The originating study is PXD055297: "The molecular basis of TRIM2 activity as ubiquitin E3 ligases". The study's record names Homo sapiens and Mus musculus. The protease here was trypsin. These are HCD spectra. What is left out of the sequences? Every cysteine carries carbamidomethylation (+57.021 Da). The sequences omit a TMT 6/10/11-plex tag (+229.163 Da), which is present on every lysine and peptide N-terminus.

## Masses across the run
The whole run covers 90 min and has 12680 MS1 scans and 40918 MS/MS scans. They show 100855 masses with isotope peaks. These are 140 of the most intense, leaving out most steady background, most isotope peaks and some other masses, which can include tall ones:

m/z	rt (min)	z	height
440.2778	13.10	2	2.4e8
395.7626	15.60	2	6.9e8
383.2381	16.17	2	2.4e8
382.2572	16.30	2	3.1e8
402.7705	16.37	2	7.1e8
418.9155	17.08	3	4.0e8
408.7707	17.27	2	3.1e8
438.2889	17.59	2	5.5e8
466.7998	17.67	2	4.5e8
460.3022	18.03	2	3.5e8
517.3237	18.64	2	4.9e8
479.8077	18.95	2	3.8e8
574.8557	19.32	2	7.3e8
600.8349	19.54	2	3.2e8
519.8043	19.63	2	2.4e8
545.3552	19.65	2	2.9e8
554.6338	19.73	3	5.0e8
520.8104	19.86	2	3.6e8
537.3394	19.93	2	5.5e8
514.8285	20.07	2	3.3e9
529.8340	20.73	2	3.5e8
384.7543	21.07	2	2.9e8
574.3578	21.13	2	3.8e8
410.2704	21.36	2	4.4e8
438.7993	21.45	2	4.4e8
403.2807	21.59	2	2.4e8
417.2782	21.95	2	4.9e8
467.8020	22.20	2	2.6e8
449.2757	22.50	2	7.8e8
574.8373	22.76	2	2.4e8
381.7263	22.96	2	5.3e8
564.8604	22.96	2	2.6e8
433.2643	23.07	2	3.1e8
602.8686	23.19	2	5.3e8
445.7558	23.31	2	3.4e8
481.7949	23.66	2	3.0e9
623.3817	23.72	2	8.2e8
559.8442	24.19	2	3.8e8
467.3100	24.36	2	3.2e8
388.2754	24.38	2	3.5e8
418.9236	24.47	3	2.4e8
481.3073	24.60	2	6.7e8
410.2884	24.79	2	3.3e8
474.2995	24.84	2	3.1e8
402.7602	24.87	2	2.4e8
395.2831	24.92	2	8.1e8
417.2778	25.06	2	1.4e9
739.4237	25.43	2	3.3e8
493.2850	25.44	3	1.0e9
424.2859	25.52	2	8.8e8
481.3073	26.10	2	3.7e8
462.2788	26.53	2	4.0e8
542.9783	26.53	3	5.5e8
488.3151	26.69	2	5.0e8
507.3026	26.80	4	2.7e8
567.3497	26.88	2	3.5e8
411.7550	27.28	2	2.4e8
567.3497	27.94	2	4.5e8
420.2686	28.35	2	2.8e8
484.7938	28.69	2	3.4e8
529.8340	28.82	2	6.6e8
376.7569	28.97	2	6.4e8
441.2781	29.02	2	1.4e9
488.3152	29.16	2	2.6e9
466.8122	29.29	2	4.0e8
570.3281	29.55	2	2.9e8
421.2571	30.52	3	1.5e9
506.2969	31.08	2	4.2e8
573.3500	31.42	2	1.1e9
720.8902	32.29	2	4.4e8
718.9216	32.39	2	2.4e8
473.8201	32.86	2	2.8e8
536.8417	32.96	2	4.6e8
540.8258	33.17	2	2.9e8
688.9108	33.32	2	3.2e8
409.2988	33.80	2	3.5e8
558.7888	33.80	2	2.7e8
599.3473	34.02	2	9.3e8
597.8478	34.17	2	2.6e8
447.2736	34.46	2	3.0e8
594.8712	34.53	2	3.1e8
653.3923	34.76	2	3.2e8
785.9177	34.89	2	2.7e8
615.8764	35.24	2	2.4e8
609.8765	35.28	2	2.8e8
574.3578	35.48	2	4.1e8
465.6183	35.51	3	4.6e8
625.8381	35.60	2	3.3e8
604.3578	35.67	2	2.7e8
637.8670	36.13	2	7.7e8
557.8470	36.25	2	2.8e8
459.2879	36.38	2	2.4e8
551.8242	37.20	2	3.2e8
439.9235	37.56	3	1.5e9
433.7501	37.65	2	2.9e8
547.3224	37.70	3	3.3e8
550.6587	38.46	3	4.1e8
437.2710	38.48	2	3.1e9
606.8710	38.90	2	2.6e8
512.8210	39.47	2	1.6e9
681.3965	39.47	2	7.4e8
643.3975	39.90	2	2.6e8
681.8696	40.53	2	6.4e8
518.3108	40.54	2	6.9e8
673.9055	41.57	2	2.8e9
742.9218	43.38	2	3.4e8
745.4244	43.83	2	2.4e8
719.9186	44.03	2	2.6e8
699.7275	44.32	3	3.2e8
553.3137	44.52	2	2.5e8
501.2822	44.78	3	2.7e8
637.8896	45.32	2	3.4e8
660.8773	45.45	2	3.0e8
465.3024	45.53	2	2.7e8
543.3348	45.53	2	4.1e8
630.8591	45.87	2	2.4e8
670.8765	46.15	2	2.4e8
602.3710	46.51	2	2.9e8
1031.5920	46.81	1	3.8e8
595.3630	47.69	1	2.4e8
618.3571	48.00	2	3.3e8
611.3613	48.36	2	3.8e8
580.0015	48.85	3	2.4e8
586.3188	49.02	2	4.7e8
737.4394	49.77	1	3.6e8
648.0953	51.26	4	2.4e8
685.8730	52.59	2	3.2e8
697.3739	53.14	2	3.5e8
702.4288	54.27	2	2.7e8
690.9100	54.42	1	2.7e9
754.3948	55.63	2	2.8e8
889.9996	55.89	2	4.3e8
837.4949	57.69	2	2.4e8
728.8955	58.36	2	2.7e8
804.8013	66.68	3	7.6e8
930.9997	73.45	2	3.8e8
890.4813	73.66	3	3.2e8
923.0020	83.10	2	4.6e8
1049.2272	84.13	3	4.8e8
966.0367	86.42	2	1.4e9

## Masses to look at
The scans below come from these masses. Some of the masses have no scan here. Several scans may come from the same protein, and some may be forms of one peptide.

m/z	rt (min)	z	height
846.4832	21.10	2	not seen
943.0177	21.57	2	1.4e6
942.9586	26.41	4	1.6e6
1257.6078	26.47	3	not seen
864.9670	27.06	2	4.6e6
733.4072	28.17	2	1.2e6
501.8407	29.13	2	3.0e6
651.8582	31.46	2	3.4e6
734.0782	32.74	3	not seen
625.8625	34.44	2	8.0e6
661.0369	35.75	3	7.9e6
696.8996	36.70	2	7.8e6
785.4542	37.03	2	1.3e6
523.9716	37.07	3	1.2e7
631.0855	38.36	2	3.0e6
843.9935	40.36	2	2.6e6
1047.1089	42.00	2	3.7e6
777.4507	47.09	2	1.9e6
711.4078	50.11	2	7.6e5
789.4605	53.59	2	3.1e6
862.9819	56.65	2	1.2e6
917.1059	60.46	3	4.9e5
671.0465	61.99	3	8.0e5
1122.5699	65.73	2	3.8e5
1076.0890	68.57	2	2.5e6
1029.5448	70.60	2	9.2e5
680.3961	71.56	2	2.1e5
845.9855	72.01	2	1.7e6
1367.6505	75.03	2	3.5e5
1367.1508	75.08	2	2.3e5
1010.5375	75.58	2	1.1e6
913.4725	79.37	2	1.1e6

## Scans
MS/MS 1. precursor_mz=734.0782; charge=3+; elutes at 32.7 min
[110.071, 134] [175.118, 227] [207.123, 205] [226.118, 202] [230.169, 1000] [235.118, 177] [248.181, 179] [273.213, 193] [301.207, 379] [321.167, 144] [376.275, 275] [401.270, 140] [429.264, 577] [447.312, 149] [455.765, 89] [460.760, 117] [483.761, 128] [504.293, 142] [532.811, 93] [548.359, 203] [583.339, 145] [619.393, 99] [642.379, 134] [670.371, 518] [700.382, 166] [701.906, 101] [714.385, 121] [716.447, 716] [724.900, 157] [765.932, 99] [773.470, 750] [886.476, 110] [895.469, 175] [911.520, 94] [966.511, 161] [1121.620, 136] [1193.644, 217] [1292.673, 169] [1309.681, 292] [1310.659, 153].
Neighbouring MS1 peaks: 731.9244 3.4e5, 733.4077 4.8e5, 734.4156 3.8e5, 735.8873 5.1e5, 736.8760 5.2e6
Proposed sequence: AQPGSPQALGGPHGPATAK, 0.99
Source protein: Caskin-1 (Caskin1, Q6P9K8)
Fragment annotation:
- cleaved tag, 230.169
- y6, 773.470
- y5, 716.447
- b2, 429.264
- b5, 670.371
- b1, 301.207
- y1, 376.275
- b11, 1193.644
- int. PH-28, 207.123
- y3, 548.359
- int. QP, 226.118
- a1, 273.213
- int. PH, 235.118
- b8, 966.511
- y2, 447.312
- b4, 583.339
- y8^2+, 504.293
- a2, 401.270
- y10, 1121.620
- a5, 642.379
- Imm-H, 110.071
- b13^2+, 714.385
- y17^2+, 886.476
- y4, 619.393
- y14^2+, 765.932
- y9^2+, 532.811
- y7^2+, 455.765

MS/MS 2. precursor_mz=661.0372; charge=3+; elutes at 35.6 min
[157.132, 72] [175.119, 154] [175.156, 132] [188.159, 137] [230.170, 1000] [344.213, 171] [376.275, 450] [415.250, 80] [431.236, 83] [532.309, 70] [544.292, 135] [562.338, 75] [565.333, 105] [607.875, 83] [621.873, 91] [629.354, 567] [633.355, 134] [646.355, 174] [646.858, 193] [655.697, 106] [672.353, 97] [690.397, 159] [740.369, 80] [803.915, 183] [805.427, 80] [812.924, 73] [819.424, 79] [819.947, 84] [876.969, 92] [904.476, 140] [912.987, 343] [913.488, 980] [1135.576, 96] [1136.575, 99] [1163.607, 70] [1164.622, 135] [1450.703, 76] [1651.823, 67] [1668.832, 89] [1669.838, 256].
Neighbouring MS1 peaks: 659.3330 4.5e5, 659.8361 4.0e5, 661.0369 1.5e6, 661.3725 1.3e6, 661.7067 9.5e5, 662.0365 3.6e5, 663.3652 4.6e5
Proposed sequence: NAEQFKDQADK, 0.99
Source protein: Myosin-9 (Myh9, Q8VDD5)
Fragment annotation:
- cleaved tag, 230.170
- y1, 376.275
- b7^2+ isotope, 646.858
- b7^2+, 646.355
- b1, 344.213
- y4, 690.397
- b3, 544.292
- b4, 672.353
- b2, 415.250
- y5, 805.427
- b5, 819.424
- y3, 562.338

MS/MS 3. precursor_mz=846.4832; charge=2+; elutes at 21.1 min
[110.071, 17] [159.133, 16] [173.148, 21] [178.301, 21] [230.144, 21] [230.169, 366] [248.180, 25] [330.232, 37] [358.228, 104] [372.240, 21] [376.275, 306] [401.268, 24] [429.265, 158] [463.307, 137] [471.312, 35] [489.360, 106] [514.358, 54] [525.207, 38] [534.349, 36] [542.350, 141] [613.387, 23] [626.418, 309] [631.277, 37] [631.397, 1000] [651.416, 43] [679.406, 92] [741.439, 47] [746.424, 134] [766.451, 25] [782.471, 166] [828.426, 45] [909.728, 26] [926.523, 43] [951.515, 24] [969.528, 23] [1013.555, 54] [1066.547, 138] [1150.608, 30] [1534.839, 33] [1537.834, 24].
Proposed sequence: QALHSGQN(deam)HLK, 0.99
Source protein: Delta-1-pyrroline-5-carboxylate synthase (Aldh18a1, Q9Z110)
Fragment annotation:
- cleaved tag, 230.169
- y3, 626.418
- y1, 376.275
- b2, 429.265
- b3, 542.350
- b8, 1066.547
- y2, 489.360
- b1, 358.228
- b4, 679.406
- a3, 514.358
- y7, 1013.555
- y4, 741.439
- y6, 926.523
- a4, 651.416
- a1, 330.232
- y8, 1150.608
- b7, 951.515
- a2, 401.268
- Imm-H, 110.071

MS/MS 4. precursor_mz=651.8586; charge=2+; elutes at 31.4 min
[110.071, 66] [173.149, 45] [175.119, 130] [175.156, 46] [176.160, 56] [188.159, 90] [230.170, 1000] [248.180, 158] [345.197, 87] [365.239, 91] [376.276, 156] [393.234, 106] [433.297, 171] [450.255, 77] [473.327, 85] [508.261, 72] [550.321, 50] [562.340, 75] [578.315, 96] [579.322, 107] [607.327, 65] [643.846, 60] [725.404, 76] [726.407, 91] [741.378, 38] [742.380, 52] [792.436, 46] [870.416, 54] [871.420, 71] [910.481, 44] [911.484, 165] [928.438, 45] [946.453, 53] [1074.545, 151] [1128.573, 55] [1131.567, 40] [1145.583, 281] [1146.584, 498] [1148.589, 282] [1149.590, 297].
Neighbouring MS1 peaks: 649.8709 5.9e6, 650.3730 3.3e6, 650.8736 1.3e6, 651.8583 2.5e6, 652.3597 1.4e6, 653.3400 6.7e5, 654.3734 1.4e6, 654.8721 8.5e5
Proposed sequence: YGQYEGK, 0.99
Source protein: Importin-9 (Ipo9, Q91YE6)
Fragment annotation:
- cleaved tag, 230.170
- y2, 433.297
- y1, 376.276
- b1, 393.234
- b3, 578.315
- a1, 365.239
- b2, 450.255
- y4, 725.404
- y3, 562.340
- b5, 870.416
- a3, 550.321
- y6, 910.481
- b4, 741.378

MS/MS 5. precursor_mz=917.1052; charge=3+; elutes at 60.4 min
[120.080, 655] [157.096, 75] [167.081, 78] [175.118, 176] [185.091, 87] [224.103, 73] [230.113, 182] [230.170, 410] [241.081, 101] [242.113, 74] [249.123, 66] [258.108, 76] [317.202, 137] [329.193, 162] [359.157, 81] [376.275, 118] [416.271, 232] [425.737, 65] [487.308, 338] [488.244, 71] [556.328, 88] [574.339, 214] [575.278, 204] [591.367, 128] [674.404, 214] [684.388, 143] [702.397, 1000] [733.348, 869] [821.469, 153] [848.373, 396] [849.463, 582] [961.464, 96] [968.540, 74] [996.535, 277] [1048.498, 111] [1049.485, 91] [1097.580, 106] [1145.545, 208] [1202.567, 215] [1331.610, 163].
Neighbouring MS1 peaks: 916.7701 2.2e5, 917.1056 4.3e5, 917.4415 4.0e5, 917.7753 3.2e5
Proposed sequence: SVASQFFTQEEGPSIDGM(ox)TTSER, 0.90
Source protein: Symplekin (Sympk, Q80X82)
Fragment annotation:
- b5, 702.397
- y7-64, 733.348
- Imm-F, 120.080
- b6, 849.463
- cleaved tag, 230.170
- y8-64, 848.373
- b3, 487.308
- b7, 996.535
- b2, 416.271
- y12-64, 1202.567
- a5, 674.404
- b4, 574.339
- y11-64, 1145.545
- y5-18, 575.278
- int. TQ, 230.113
- y1, 175.118
- y13-64, 1331.610
- a6, 821.469
- b5-18, 684.388
- b1, 317.202
- b8, 1097.580
- y9-64, 961.464
- b4-18, 556.328
- int. PS, 185.091
- int. TQE, 359.157
- int. PS-18, 167.081
- int. QE, 258.108
- int. PS-28, 157.096
- int. GPS, 242.113
- a7, 968.540
- int. GPS-18, 224.103
- int. FT, 249.123

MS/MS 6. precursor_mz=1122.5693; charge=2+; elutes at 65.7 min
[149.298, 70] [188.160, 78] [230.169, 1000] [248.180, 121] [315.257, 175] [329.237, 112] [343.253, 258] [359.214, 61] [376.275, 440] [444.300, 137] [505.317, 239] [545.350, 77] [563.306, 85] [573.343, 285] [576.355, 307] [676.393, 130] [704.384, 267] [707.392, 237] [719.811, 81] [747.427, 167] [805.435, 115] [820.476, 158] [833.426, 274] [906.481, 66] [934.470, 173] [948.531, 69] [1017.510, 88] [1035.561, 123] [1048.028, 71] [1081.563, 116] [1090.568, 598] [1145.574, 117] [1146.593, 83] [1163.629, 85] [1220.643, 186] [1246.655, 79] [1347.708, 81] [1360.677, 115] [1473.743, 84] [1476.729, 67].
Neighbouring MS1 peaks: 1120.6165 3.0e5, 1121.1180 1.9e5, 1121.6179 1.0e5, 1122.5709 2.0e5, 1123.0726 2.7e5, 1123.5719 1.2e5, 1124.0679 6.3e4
Proposed sequence: LTEMETM(ox)QSQLMAEK, 0.99
Source protein: Myosin-9 (Myh9, Q8VDD5)
Fragment annotation:
- cleaved tag, 230.169
- prec-64^2+, 1090.568
- y1, 376.275
- y3, 576.355
- b3, 573.343
- b5, 833.426
- b4, 704.384
- b1, 343.253
- y2, 505.317
- y4, 707.392
- a1, 315.257
- b6, 934.470
- y5, 820.476
- b2, 444.300
- y7, 1035.561
- b8-64, 1145.574
- a5, 805.435
- b7-64, 1017.510
- y8, 1163.629
- b11-64, 1473.743
- y8-17, 1146.593
- y10-64, 1347.708
- y9-64, 1246.655
- a3, 545.350
- y6, 948.531
- a6, 906.481

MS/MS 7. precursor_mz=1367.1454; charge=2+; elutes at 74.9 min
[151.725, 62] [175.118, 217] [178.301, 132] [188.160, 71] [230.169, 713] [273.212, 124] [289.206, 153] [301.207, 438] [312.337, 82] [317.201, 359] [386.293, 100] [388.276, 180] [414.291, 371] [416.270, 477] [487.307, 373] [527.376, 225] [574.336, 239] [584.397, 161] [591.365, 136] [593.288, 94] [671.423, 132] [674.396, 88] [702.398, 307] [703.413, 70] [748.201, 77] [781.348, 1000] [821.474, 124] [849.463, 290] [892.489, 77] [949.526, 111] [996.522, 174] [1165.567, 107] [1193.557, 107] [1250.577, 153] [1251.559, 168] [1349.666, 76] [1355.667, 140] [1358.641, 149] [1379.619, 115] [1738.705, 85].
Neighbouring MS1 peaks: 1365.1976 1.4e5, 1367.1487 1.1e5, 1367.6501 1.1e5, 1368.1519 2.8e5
Compared with scan 5, this peptide measures about 16.02 Da lighter. Shared peaks include scan 5's b1, b2, b3, b4, b5, b6, b7 and y1.
Proposed sequence: SVASQFFTQEEGPSIDGMTTSER, 0.99
Source protein: Symplekin (Sympk, Q80X82)
Fragment annotation:
- y7, 781.348
- cleaved tag, 230.169
- b2, 416.270
- b3, 487.307
- b1, 317.201
- b5, 702.398
- b6, 849.463
- b4, 574.336
- y1, 175.118
- a2, 388.276
- b7, 996.522
- a1, 289.206
- y12, 1250.577
- prec-17^2+, 1358.641
- a6, 821.474
- y13, 1379.619
- y11, 1193.557
- y5, 593.288

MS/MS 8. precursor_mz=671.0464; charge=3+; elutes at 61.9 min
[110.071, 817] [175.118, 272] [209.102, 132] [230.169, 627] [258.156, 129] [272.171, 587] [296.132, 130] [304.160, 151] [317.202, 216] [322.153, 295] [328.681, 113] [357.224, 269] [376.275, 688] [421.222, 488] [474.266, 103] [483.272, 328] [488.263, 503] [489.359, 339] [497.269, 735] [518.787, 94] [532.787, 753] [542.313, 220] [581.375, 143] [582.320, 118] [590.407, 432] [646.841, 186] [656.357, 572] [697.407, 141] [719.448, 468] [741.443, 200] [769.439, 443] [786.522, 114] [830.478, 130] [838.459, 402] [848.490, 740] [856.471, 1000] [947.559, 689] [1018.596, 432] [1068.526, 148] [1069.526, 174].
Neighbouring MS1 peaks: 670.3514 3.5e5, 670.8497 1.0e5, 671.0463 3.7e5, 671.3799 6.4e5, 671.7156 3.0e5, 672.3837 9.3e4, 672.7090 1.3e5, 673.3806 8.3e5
Proposed sequence: SPQNLSHAVEETLK, 0.99
Source protein: a variant or close relative of Symplekin (Sympk, Q80X82)
Fragment annotation:
- b6, 856.471
- Imm-H, 110.071
- b8^2+, 532.787
- y5, 848.490
- b7^2+, 497.269
- y6, 947.559
- y1, 376.275
- cleaved tag, 230.169
- b4, 656.357
- b7-18^2+, 488.263
- y4, 719.448
- b5, 769.439
- y7, 1018.596
- y3, 590.407
- b6-18, 838.459
- y2, 489.359
- b3, 542.313
- b1, 317.202
- a5, 741.443
- b10^2+, 646.841
- int. HA, 209.102
- y5-18, 830.478
- int. SHA, 296.132
- b9^2+, 582.320

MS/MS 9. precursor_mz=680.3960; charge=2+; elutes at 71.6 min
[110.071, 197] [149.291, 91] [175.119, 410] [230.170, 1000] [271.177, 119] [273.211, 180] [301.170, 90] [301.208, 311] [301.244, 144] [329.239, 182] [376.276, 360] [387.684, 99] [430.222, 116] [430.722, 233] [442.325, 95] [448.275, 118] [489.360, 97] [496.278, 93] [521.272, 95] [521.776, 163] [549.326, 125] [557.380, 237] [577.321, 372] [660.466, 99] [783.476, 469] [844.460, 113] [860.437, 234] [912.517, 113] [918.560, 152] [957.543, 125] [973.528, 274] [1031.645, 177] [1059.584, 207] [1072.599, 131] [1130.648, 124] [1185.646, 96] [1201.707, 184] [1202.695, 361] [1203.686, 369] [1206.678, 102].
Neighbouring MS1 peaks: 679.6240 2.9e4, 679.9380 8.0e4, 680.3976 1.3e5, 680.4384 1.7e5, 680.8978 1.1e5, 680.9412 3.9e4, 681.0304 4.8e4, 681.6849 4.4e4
Proposed sequence: AFEPEGLVLR, 0.99
Source protein: GRB2-associated and regulator of MAPK protein 2 (Garem2, Q6PAJ3)
Fragment annotation:
- cleaved tag, 230.170
- y7, 783.476
- y1, 175.119
- b3, 577.321
- b1, 301.208
- b7, 973.528
- y5, 557.380
- b6, 860.437
- y9, 1059.584
- a1, 273.211
- y9-17^2+, 521.776
- b8, 1072.599
- a3, 549.326
- y2-17, 271.177
- b2, 448.275
- y8, 912.517
- int. PEGLV, 496.278

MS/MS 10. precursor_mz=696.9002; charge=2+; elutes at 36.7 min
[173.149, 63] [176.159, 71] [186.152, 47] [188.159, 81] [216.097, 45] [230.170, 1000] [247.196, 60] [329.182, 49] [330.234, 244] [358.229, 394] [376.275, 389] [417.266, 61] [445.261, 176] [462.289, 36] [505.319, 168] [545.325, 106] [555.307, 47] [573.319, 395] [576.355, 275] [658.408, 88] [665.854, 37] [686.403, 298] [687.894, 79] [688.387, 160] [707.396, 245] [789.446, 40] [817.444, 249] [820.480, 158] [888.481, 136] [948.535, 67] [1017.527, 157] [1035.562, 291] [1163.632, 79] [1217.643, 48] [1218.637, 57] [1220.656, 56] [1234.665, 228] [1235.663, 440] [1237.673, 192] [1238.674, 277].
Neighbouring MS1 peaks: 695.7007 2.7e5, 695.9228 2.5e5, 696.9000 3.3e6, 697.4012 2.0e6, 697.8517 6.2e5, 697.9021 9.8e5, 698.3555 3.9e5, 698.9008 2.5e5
Relative to scan 6, the neutral mass is about 851.34 Da lighter. Recurring here: that scan's y1, y2, y3, y4, y5, y6 and y7.
Proposed sequence: QSQLMAEK, 0.99
Source protein: Myosin-9 (Myh9, Q8VDD5)
Fragment annotation:
- cleaved tag, 230.170
- b3, 573.319
- b1, 358.229
- y1, 376.275
- b4, 686.403
- y7, 1035.562
- y3, 576.355
- b5, 817.444
- y4, 707.396
- a1, 330.234
- b2, 445.261
- y2, 505.319
- prec-17^2+, 688.387
- y5, 820.480
- b7, 1017.527
- b6, 888.481
- a3, 545.325
- a4, 658.408
- prec-18^2+, 687.894
- y6, 948.535
- a2, 417.266
- int. SQL, 329.182
- b3-18, 555.307
- int. SQ, 216.097
- a5, 789.446

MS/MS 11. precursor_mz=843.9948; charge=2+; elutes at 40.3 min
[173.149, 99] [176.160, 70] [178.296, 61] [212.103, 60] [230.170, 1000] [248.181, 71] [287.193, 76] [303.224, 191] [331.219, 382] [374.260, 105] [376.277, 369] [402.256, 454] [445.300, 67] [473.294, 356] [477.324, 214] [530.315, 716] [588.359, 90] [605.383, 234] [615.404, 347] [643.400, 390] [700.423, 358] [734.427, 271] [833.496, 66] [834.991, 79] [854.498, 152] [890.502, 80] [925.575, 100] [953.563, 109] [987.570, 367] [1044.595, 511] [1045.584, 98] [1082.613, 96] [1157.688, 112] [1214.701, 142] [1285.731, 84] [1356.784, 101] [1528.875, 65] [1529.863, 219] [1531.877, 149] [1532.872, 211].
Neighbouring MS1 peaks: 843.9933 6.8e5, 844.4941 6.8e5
Proposed sequence: TAAGLGPGVEQTK, 0.99
Source protein: Symplekin (Sympk, Q80X82)
Fragment annotation:
- cleaved tag, 230.170
- b4, 530.315
- y8, 1044.595
- b2, 402.256
- b5, 643.400
- b1, 331.219
- y1, 376.277
- y7, 987.570
- b6, 700.423
- b3, 473.294
- a5, 615.404
- y4, 734.427
- y3, 605.383
- y2, 477.324
- a1, 303.224
- b8, 854.498
- y10, 1214.701
- b9, 953.563
- a2, 374.260
- y12, 1356.784
- a9, 925.575
- b10, 1082.613
- y3-17, 588.359
- y11, 1285.731
- prec-18^2+, 834.991
- a3, 445.300
- y5, 833.496
- int. GPG, 212.103

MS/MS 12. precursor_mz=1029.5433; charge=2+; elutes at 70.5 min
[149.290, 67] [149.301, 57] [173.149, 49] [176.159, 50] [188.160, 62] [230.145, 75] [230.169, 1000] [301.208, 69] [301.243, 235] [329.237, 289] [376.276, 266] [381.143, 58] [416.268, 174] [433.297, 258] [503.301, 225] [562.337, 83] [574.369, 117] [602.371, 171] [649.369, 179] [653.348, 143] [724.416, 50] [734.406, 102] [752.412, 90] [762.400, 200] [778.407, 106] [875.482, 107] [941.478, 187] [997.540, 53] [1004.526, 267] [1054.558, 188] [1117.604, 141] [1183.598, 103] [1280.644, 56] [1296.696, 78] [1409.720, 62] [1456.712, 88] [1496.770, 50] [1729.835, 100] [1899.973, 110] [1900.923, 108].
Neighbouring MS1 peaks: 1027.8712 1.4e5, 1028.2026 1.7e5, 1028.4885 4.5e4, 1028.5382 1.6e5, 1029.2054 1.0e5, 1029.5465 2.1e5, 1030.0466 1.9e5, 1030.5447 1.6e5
Proposed sequence: VSSVCLELYESEGK, 0.99
Source protein: Heat shock 70 kDa protein 14 (Hspa14, Q99M31)
Fragment annotation:
- cleaved tag, 230.169
- b1, 329.237
- b7, 1004.526
- y1, 376.276
- y2, 433.297
- a1, 301.243
- b3, 503.301
- b5, 762.400
- y7, 1054.558
- y6, 941.478
- y4, 649.369
- b2, 416.268
- b4, 602.371
- b8, 1117.604
- b6, 875.482
- y5, 778.407
- y8, 1183.598
- a5, 734.406
- y13, 1729.835
- y10, 1456.712
- y3, 562.337
- y9, 1296.696
- b10, 1409.720

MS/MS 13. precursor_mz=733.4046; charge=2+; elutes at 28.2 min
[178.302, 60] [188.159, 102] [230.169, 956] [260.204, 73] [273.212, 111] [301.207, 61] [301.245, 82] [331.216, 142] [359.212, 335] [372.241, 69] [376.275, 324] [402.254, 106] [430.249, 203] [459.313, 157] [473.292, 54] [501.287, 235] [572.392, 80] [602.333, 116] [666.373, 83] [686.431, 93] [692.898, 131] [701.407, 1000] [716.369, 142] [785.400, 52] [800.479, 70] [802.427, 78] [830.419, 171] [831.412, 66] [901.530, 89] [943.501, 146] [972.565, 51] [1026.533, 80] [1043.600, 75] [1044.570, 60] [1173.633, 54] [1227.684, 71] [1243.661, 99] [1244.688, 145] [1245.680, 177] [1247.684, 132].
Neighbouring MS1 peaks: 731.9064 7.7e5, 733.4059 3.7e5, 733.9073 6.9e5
Proposed sequence: EAATNNLM(ox)K, 0.99
Source protein: Serine/threonine-protein phosphatase 2A 65 kDa regulatory subunit A beta isoform (Ppp2r1b, Q7TNP2)
Fragment annotation:
- prec-64^2+, 701.407
- cleaved tag, 230.169
- b1, 359.212
- y1, 376.275
- b3, 501.287
- b2, 430.249
- b6, 830.419
- y2-64, 459.313
- b7, 943.501
- b5, 716.369
- a1, 331.216
- b4, 602.333
- a2, 402.254
- y6-64, 901.530
- b8-64, 1026.533
- y3-64, 572.392
- a6, 802.427
- y8-64, 1043.600
- y5-64, 800.479
- a3, 473.292
- y7-64, 972.565

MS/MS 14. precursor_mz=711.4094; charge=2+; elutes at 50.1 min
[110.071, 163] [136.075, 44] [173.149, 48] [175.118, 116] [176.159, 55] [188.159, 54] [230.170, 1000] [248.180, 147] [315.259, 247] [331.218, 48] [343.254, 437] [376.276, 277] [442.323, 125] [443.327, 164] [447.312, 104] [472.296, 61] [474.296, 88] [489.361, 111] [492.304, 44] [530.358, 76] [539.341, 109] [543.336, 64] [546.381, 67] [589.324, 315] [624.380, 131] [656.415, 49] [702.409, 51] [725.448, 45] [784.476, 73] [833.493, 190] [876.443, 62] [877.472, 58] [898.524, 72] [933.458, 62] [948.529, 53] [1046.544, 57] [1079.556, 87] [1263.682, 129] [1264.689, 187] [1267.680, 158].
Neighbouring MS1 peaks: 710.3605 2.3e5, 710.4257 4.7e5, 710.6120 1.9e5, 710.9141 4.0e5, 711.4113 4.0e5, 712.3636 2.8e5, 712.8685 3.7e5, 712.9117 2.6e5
Proposed sequence: LMN(deam)SAEVAK, 0.99
Source protein: Heat shock 70 kDa protein 14 (Hspa14, Q99M31)
Fragment annotation:
- cleaved tag, 230.170
- b1, 343.254
- b3, 589.324
- y1, 376.276
- a1, 315.259
- y6, 833.493
- y2, 447.312
- b2, 474.296
- y8, 1079.556
- y3, 546.381
- b6, 876.443
- b8, 1046.544
- y7, 948.529
- prec-18^2+, 702.409

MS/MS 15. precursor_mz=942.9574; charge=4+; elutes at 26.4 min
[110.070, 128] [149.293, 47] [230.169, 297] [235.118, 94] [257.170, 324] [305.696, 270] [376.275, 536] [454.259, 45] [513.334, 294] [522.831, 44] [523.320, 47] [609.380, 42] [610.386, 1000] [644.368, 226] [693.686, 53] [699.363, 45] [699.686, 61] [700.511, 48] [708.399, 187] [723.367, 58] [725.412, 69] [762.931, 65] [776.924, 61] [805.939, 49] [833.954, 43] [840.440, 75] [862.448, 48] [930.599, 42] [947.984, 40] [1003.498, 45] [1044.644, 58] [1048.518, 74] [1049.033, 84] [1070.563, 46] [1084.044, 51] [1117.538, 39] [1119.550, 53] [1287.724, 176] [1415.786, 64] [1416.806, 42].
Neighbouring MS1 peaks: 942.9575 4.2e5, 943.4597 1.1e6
Proposed sequence: LKTENAGDQHGGGGGGGSGAAGGGGGENYDDPHK, 0.99
Source protein: Heterogeneous nuclear ribonucleoprotein L (Hnrnpl, Q8R081)
Fragment annotation:
- y3, 610.386
- y1, 376.275
- y2^2+, 257.170
- cleaved tag, 230.169
- y2, 513.334
- y3^2+, 305.696
- b8^2+, 644.368
- b9^2+, 708.399
- b8, 1287.724
- Imm-H, 110.070
- int. PH, 235.118
- y5, 840.440
- b19^2+, 1048.518
- y4, 725.412
- b9, 1415.786
- b10^2+, 776.924
- b5, 1044.644
- b21^2+, 1119.550
- b20^2+, 1084.044
- b13^2+, 862.448
- b2, 700.511
- y6, 1003.498
- b5^2+, 522.831
- b12^2+, 833.954
- b4, 930.599
- b16^2+, 947.984
- y7, 1117.538

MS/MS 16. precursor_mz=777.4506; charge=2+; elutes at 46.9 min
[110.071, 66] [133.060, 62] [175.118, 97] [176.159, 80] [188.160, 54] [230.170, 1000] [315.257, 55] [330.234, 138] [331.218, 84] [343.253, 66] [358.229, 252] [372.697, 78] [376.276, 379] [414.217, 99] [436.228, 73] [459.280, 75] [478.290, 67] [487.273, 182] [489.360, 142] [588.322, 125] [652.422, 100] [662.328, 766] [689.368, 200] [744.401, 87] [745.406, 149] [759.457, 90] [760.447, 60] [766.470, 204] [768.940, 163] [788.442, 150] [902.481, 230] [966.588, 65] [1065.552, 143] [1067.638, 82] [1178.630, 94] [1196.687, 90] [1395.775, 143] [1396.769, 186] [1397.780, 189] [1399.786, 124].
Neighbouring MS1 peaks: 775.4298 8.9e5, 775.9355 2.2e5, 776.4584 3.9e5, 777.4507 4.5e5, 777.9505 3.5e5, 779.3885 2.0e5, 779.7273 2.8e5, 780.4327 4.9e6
Proposed sequence: QETTVNYLK, 0.99
Source protein: Tetratricopeptide repeat protein 17 (Ttc17, E9PVB5)
Fragment annotation:
- cleaved tag, 230.170
- y1, 376.276
- b1, 358.229
- b6, 902.481
- y4, 766.470
- b4, 689.368
- b2, 487.273
- prec-17^2+, 768.940
- b5, 788.442
- b7, 1065.552
- y2, 489.360
- a1, 330.234
- b3, 588.322
- y3, 652.422
- b8, 1178.630
- y8, 1196.687
- y7, 1067.638
- a2, 459.280
- y6, 966.588
- a5, 760.447

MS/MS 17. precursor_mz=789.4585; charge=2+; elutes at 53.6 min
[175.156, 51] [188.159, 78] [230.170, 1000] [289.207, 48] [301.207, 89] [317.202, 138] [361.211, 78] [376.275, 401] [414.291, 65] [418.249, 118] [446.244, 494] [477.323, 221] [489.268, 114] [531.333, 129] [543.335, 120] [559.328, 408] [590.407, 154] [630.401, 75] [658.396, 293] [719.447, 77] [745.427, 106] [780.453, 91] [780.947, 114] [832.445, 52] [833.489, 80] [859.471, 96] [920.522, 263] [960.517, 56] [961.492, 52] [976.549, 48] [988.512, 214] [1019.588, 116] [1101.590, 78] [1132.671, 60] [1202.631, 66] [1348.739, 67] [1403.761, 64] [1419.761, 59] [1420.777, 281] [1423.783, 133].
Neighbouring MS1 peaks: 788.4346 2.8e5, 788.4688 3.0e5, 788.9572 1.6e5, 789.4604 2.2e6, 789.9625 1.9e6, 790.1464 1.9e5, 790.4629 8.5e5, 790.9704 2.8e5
Proposed sequence: MQITEEQIK, 0.90
Source protein: Importin-9 (Ipo9, Q91YE6)
Fragment annotation:
- cleaved tag, 230.170
- y1, 376.275
- prec-17^2+, 780.947
- b2, 489.268
- prec-18^2+, 780.453
- b1, 361.211
- b8, 1202.631
- b6, 961.492
- b5, 832.445
- y6, 976.549

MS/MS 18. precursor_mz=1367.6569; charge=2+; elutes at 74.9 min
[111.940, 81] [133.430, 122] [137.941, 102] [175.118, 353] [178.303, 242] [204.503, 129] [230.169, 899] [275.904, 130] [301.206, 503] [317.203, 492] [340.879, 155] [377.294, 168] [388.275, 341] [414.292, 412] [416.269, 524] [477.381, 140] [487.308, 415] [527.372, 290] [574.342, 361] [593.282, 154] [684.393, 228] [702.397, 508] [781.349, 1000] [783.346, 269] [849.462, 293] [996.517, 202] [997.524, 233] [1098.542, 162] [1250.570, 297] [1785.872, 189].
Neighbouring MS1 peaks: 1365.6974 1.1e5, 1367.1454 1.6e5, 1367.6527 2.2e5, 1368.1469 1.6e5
Proposed sequence: SVASQFFTQEEGPSIDGMTTSER with an M+1 precursor, 0.90
Source protein: Symplekin (Sympk, Q80X82)
Fragment annotation:
- y7, 781.349
- cleaved tag, 230.169
- b2, 416.269
- b5, 702.397
- b1, 317.203
- b3, 487.308
- b4, 574.342
- y1, 175.118
- a2, 388.275
- y12, 1250.570
- b6, 849.462
- b7 isotope, 997.524
- b5-18, 684.393
- b7, 996.517
- y5, 593.282

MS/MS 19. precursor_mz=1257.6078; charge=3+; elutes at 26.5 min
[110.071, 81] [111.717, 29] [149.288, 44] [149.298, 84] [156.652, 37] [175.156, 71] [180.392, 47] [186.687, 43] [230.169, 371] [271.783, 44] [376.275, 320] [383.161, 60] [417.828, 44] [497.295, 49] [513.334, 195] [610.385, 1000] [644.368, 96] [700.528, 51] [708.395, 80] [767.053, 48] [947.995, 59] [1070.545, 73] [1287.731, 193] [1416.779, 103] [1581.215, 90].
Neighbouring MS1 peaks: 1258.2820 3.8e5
Proposed sequence: LKTENAGDQHGGGGGGGSGAAGGGGGEN(deam)YDDPHK with an M+1 precursor, 0.30; else LKTENAGDQHGGGGGGGSGAAGGGGGENYDDPHK with an M+2 precursor, 0.20; else LKTENAGDQ(deam)HGGGGGGGSGAAGGGGGENYDDPHK with an M+1 precursor, 0.05; else something unlisted, 0.45
Source protein: Heterogeneous nuclear ribonucleoprotein L (Hnrnpl, Q8R081), if the peptide is right
Fragment annotation, assuming the first:
- y3, 610.385
- cleaved tag, 230.169
- y1, 376.275
- y2, 513.334
- b8, 1287.731
- b8^2+, 644.368
- Imm-H, 110.071
- b9^2+, 708.395
- b16^2+, 947.995

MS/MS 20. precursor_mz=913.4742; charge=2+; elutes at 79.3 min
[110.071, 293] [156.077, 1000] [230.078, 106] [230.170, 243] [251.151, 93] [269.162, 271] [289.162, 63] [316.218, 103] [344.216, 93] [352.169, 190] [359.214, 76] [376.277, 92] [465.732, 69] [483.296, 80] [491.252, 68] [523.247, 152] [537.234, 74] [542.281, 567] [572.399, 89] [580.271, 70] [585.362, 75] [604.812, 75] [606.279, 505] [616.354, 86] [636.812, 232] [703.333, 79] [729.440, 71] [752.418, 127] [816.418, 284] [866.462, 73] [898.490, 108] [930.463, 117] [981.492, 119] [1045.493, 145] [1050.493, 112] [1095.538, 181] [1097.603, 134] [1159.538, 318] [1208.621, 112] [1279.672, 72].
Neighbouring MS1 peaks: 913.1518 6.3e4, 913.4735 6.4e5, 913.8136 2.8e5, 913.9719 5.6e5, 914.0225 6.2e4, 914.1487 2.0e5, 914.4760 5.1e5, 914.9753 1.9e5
Proposed sequence: NM(ox)DPLNDNIATLLH, 0.90
Source protein: Myosin-9 (Myh9, Q8VDD5)
Fragment annotation:
- y1, 156.077
- b3-64, 542.281
- b3, 606.279
- b8, 1159.538
- Imm-H, 110.071
- b5, 816.418
- y2, 269.162
- cleaved tag, 230.170
- b8-64, 1095.538
- b7, 1045.493
- b5-64, 752.418
- b7-64, 981.492
- b6, 930.463
- b9-64, 1208.621
- int. ND, 230.078
- a1, 316.218
- y2-18, 251.151
- b1, 344.216
- y4, 483.296
- b4, 703.333
- b6-64, 866.462
- b2, 491.252

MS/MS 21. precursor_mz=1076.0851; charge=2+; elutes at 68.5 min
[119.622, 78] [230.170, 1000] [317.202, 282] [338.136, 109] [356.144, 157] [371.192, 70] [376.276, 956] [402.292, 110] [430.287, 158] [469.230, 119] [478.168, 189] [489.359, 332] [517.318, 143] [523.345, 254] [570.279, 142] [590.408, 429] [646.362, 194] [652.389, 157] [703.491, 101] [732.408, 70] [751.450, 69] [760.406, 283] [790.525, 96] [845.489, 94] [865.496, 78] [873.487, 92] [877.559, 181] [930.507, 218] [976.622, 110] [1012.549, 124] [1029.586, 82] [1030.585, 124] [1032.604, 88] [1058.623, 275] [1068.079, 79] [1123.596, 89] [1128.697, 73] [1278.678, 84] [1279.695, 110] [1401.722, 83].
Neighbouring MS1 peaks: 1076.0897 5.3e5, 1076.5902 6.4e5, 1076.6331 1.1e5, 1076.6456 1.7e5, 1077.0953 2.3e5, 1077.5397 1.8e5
Proposed sequence: SLSENLGVQENVEFK, 0.99
Source protein: GDP-Man:Man(3)GlcNAc(2)-PP-Dol alpha-1,2-mannosyltransferase (Alg11, Q3TZM9)
Fragment annotation:
- cleaved tag, 230.170
- y1, 376.276
- b5, 760.406
- b1, 317.202
- y2, 523.345
- b7, 930.507
- b4, 646.362
- b2, 430.287
- y3, 652.389
- b3, 517.318
- b8-17, 1012.549
- a2, 402.292
- a6, 845.489
- b6, 873.487
- y9, 1278.678
- b8, 1029.586
- y5, 865.496
- a5, 732.408
- y4, 751.450

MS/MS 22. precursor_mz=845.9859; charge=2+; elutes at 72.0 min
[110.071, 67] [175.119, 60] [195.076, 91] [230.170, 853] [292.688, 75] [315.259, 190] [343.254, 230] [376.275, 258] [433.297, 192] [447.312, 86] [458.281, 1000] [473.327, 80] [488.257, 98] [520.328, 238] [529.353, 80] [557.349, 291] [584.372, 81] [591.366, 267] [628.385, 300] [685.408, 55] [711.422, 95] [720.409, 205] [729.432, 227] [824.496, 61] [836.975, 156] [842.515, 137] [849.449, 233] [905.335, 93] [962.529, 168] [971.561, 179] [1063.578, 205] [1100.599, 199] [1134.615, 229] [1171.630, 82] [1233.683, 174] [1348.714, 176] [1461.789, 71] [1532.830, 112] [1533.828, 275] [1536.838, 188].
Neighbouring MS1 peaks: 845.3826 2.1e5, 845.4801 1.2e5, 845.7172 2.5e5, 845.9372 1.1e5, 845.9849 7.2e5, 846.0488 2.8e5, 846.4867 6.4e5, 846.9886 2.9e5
Proposed sequence: LDVATLEEASGK, 0.99
Source protein: Ephrin type-A receptor 7 (Epha7, Q61772)
Fragment annotation:
- b2, 458.281
- cleaved tag, 230.170
- b4, 628.385
- b3, 557.349
- y4, 591.366
- y1, 376.275
- y3, 520.328
- y6, 849.449
- b1, 343.254
- y9, 1134.615
- b5, 729.432
- y5, 720.409
- y8, 1063.578
- b8, 1100.599
- y2, 433.297
- a1, 315.259
- b7, 971.561
- y11, 1348.714
- y10, 1233.683
- y7, 962.529
- prec-18^2+, 836.975
- b6, 842.515
- b5-18, 711.422
- b9, 1171.630
- a3, 529.353

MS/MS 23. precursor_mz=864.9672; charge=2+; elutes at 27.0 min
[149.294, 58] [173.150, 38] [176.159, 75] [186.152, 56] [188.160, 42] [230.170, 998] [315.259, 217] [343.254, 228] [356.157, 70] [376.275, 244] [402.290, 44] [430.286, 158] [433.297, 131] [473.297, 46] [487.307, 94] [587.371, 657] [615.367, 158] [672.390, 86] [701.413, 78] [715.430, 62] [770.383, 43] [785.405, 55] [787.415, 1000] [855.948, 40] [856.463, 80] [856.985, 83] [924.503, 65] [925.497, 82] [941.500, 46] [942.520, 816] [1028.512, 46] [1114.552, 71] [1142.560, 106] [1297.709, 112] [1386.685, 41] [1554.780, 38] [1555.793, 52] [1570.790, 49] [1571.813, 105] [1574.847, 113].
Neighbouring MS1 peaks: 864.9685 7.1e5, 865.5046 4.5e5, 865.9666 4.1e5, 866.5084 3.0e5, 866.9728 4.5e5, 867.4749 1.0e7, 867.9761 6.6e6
Proposed sequence: LSGQGDPGSNPNK, 0.99
Source protein: Heterogeneous nuclear ribonucleoprotein L (Hnrnpl, Q8R081)
Fragment annotation:
- b6, 787.415
- cleaved tag, 230.170
- y7, 942.520
- y3, 587.371
- y1, 376.275
- b1, 343.254
- a1, 315.259
- b2, 430.286
- b4, 615.367
- b10, 1142.560
- b3, 487.307
- b5, 672.390
- y7-17, 925.497
- y4, 701.413
- int. PGSN, 356.157
- y7-18, 924.503
- y2-17, 473.297
- b9, 1028.512
- a2, 402.290
- b6-17, 770.383
- y12, 1386.685

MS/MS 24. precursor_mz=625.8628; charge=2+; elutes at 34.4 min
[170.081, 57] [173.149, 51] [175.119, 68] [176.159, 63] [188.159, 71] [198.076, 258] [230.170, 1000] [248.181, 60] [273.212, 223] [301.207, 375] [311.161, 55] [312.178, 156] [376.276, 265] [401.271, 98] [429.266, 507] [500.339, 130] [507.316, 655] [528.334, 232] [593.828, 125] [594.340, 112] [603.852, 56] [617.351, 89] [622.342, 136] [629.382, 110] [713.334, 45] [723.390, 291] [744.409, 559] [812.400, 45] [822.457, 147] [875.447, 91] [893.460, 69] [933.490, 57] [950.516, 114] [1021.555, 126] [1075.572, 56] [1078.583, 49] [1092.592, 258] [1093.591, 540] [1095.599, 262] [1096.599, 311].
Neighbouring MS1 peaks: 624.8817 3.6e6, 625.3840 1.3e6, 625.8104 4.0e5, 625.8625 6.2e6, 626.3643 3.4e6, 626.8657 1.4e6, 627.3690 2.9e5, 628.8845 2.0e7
Proposed sequence: AQVTDMK, 0.99
Source protein: Myosin-9 (Myh9, Q8VDD5)
Fragment annotation:
- cleaved tag, 230.170
- y2, 507.316
- b5, 744.409
- b2, 429.266
- b1, 301.207
- y4, 723.390
- y1, 376.276
- b3, 528.334
- a1, 273.212
- y5, 822.457
- y3, 622.342
- a3, 500.339
- y6, 950.516
- b4, 629.382
- a2, 401.271
- b6, 875.447
- prec-17^2+, 617.351
- y6-17, 933.490

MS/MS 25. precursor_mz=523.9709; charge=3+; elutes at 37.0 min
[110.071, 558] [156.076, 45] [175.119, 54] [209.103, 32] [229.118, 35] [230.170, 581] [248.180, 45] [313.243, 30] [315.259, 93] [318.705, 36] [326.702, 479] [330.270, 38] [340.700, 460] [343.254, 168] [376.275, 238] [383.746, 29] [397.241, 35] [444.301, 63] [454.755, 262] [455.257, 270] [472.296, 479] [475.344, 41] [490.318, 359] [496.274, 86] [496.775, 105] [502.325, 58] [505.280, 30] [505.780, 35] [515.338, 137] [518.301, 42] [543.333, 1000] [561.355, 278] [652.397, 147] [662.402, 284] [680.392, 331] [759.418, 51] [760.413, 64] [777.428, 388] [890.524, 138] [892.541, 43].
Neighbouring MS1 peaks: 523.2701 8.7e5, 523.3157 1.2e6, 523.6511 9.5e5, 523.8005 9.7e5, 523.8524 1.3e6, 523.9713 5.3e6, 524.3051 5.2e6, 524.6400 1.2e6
Proposed sequence: LEAHIDTANK, 0.99
Source protein: Myosin-9 (Myh9, Q8VDD5)
Fragment annotation:
- b3, 543.333
- cleaved tag, 230.170
- Imm-H, 110.071
- b2, 472.296
- b4^2+, 340.700
- y5, 777.428
- y2, 490.318
- b4, 680.392
- y4, 662.402
- y3, 561.355
- b6^2+ isotope, 455.257
- b6^2+, 454.755
- y1, 376.275
- b1, 343.254
- a4, 652.397
- a3, 515.338
- b7-18^2+ isotope, 496.775
- a1, 315.259
- b7-18^2+, 496.274
- a2, 444.301
- y5-18, 759.418
- y7-17^2+, 505.780
- b5^2+, 397.241
- int. ID, 229.118
- int. AH, 209.103
- b7^2+, 505.280

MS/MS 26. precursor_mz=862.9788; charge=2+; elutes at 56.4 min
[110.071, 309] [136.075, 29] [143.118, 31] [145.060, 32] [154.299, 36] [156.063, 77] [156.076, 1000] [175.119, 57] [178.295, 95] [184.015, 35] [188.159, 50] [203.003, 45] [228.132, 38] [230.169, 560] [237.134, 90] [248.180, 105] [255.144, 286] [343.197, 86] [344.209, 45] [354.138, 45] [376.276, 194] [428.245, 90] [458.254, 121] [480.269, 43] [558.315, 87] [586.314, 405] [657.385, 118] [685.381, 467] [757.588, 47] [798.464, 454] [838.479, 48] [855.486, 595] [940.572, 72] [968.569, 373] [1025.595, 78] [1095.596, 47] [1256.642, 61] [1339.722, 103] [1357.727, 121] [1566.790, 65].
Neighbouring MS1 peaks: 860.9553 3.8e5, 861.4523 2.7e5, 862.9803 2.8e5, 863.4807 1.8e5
Proposed sequence: NNQVLGIGSGSTIVH, 0.99
Source protein: Ribose-5-phosphate isomerase (Rpia, P47968)
Fragment annotation:
- y1, 156.076
- b6, 855.486
- cleaved tag, 230.169
- b4, 685.381
- b5, 798.464
- b3, 586.314
- b7, 968.569
- Imm-H, 110.071
- y2, 255.144
- b2, 458.254
- b12, 1357.727
- a4, 657.385
- b12-18, 1339.722
- y2-18, 237.134
- a3, 558.315
- b8, 1025.595
- a7, 940.572
- b9-17, 1095.596
- b1, 344.209
- int. QV, 228.132
- int. GS, 145.060

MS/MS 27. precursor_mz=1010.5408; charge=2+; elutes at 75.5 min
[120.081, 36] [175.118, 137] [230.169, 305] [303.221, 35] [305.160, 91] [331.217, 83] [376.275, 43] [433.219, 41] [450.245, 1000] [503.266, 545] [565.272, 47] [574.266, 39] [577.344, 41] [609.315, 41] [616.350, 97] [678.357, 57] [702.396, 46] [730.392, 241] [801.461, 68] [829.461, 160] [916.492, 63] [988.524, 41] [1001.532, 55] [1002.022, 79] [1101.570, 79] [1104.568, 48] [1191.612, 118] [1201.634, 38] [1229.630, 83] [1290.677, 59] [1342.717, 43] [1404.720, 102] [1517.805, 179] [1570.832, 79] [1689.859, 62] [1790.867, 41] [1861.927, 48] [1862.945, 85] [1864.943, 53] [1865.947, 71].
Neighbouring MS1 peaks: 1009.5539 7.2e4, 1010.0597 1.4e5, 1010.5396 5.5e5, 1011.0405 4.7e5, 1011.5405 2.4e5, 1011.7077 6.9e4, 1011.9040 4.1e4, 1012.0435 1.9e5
Proposed sequence: TGDINVSGQQILDGAFR, 0.99
Source protein: GDP-Man:Man(3)GlcNAc(2)-PP-Dol alpha-1,2-mannosyltransferase (Alg11, Q3TZM9)
Fragment annotation:
- y4, 450.245
- b3, 503.266
- cleaved tag, 230.169
- b5, 730.392
- y14, 1517.805
- b6, 829.461
- y1, 175.118
- y11, 1191.612
- y13, 1404.720
- b4, 616.350
- y2-17, 305.160
- b1, 331.217
- b10, 1229.630
- b9, 1101.570
- b13, 1570.832
- prec-17^2+, 1002.022
- a6, 801.461
- b7, 916.492
- y16, 1689.859
- y12, 1290.677
- y6, 678.357
- prec-18^2+, 1001.532
- y10, 1104.568
- y5, 565.272
- a5, 702.396
- b11, 1342.717
- y4-17, 433.219
- a10, 1201.634
- Imm-F, 120.081
- a1, 303.221

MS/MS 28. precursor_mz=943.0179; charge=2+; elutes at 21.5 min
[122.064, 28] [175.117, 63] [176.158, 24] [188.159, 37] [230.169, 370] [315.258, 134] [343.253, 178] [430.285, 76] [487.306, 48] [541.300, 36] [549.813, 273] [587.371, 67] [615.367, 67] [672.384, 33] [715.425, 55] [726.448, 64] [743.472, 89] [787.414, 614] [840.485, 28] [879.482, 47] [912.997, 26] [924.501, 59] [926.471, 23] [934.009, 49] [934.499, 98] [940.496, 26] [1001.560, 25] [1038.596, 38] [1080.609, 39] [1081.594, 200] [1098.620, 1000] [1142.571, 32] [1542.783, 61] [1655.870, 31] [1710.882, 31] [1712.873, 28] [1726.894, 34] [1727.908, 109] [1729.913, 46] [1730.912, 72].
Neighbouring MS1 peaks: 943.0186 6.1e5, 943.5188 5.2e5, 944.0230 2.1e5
Against scan 23, this peptide measures about 156.10 Da heavier. The peaks in common include scan 23's b1, b2, b3, b4, b5, b6 and b10. Shifted by that mass: scan 23's y3 to 743.472 (y4 here), y7 to 1098.620 (y8 here), y12 to 1542.783 (y13 here).
Proposed sequence: LSGQGDPGSNPNKR, 0.99
Source protein: Heterogeneous nuclear ribonucleoprotein L (Hnrnpl, Q8R081)
Fragment annotation:
- y8, 1098.620
- b6, 787.414
- cleaved tag, 230.169
- y8^2+, 549.813
- y8-17, 1081.594
- b1, 343.253
- a1, 315.258
- prec-17^2+, 934.499
- y4, 743.472
- b2, 430.285
- b4, 615.367
- a4, 587.371
- y4-17, 726.448
- y1, 175.117
- y13, 1542.783
- prec-18^2+, 934.009
- b3, 487.306
- y8-18, 1080.609
- y8-17^2+, 541.300
- b5, 672.384
- b10, 1142.571
- y5-17, 840.485
- y7, 1001.560

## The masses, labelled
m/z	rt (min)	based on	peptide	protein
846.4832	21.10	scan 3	QALHSGQN(deam)HLK	Aldh18a1
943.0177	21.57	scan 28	LSGQGDPGSNPNKR	Hnrnpl
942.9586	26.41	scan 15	LKTENAGDQHGGGGGGGSGAAGGGGGENYDDPHK	Hnrnpl
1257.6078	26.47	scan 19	LKTENAGDQHGGGGGGGSGAAGGGGGEN(deam)YDDPHK with an M+1 precursor (only a guess)	Hnrnpl, if the peptide is right
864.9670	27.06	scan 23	LSGQGDPGSNPNK	Hnrnpl
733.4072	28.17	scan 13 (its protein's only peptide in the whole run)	EAATNNLM(ox)K	Ppp2r1b (rests on one peptide)
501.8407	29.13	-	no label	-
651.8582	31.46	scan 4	YGQYEGK	Ipo9
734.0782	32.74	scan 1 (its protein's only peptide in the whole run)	AQPGSPQALGGPHGPATAK	Caskin1 (rests on one peptide)
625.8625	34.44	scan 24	AQVTDMK	Myh9
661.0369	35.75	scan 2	NAEQFKDQADK	Myh9
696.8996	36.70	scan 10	QSQLMAEK	Myh9
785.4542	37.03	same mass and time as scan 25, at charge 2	LEAHIDTANK	Myh9
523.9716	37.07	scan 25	LEAHIDTANK	Myh9
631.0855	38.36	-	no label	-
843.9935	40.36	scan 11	TAAGLGPGVEQTK	Sympk
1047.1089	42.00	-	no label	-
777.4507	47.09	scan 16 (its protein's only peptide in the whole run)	QETTVNYLK	Ttc17 (rests on one peptide)
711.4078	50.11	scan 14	LMN(deam)SAEVAK	Hspa14
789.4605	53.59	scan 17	MQITEEQIK	Ipo9
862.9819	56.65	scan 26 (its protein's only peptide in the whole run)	NNQVLGIGSGSTIVH	Rpia (rests on one peptide)
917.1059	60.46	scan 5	SVASQFFTQEEGPSIDGM(ox)TTSER	Sympk
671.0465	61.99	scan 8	SPQNLSHAVEETLK	a variant or close relative of Sympk
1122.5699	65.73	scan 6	LTEMETM(ox)QSQLMAEK	Myh9
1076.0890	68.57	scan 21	SLSENLGVQENVEFK	Alg11
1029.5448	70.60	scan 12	VSSVCLELYESEGK	Hspa14
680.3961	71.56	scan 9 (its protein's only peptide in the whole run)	AFEPEGLVLR	Garem2 (rests on one peptide)
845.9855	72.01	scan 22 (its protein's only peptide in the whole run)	LDVATLEEASGK	Epha7 (rests on one peptide)
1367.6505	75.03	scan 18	SVASQFFTQEEGPSIDGMTTSER with an M+1 precursor	Sympk
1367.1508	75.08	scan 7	SVASQFFTQEEGPSIDGMTTSER	Sympk
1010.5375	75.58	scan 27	TGDINVSGQQILDGAFR	Alg11
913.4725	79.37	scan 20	NM(ox)DPLNDNIATLLH	Myh9

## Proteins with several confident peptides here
- Scans 2, 6, 10, 20, 24 and 25: 6 peptides of Myosin-9 (Myh9, Q8VDD5). These scans cover residues 588-601, 868-882, 1364-1370, 1622-1631 and 1857-1867 of its 1960 residues.
- Scans 4 and 17: 2 peptides of Importin-9 (Ipo9, Q91YE6). These scans cover residues 368-376 and 851-857 of its 1041 residues.
- Scans 5, 7, 8, 11 and 18: 3 peptides of Symplekin (Sympk, Q80X82) or of its close relatives.
- Scans 12 and 14: 2 peptides of Heat shock 70 kDa protein 14 (Hspa14, Q99M31). These scans cover residues 261-269 and 436-449 of its 509 residues.
- Scans 15, 23 and 28: 3 peptides of Heterogeneous nuclear ribonucleoprotein L (Hnrnpl, Q8R081). These scans cover residues 61-94 and 287-300 of its 586 residues. Scan 19 may belong here too.
- Scans 21 and 27: 2 peptides of GDP-Man:Man(3)GlcNAc(2)-PP-Dol alpha-1,2-mannosyltransferase (Alg11, Q3TZM9). These scans cover residues 102-118 and 359-373 of its 492 residues.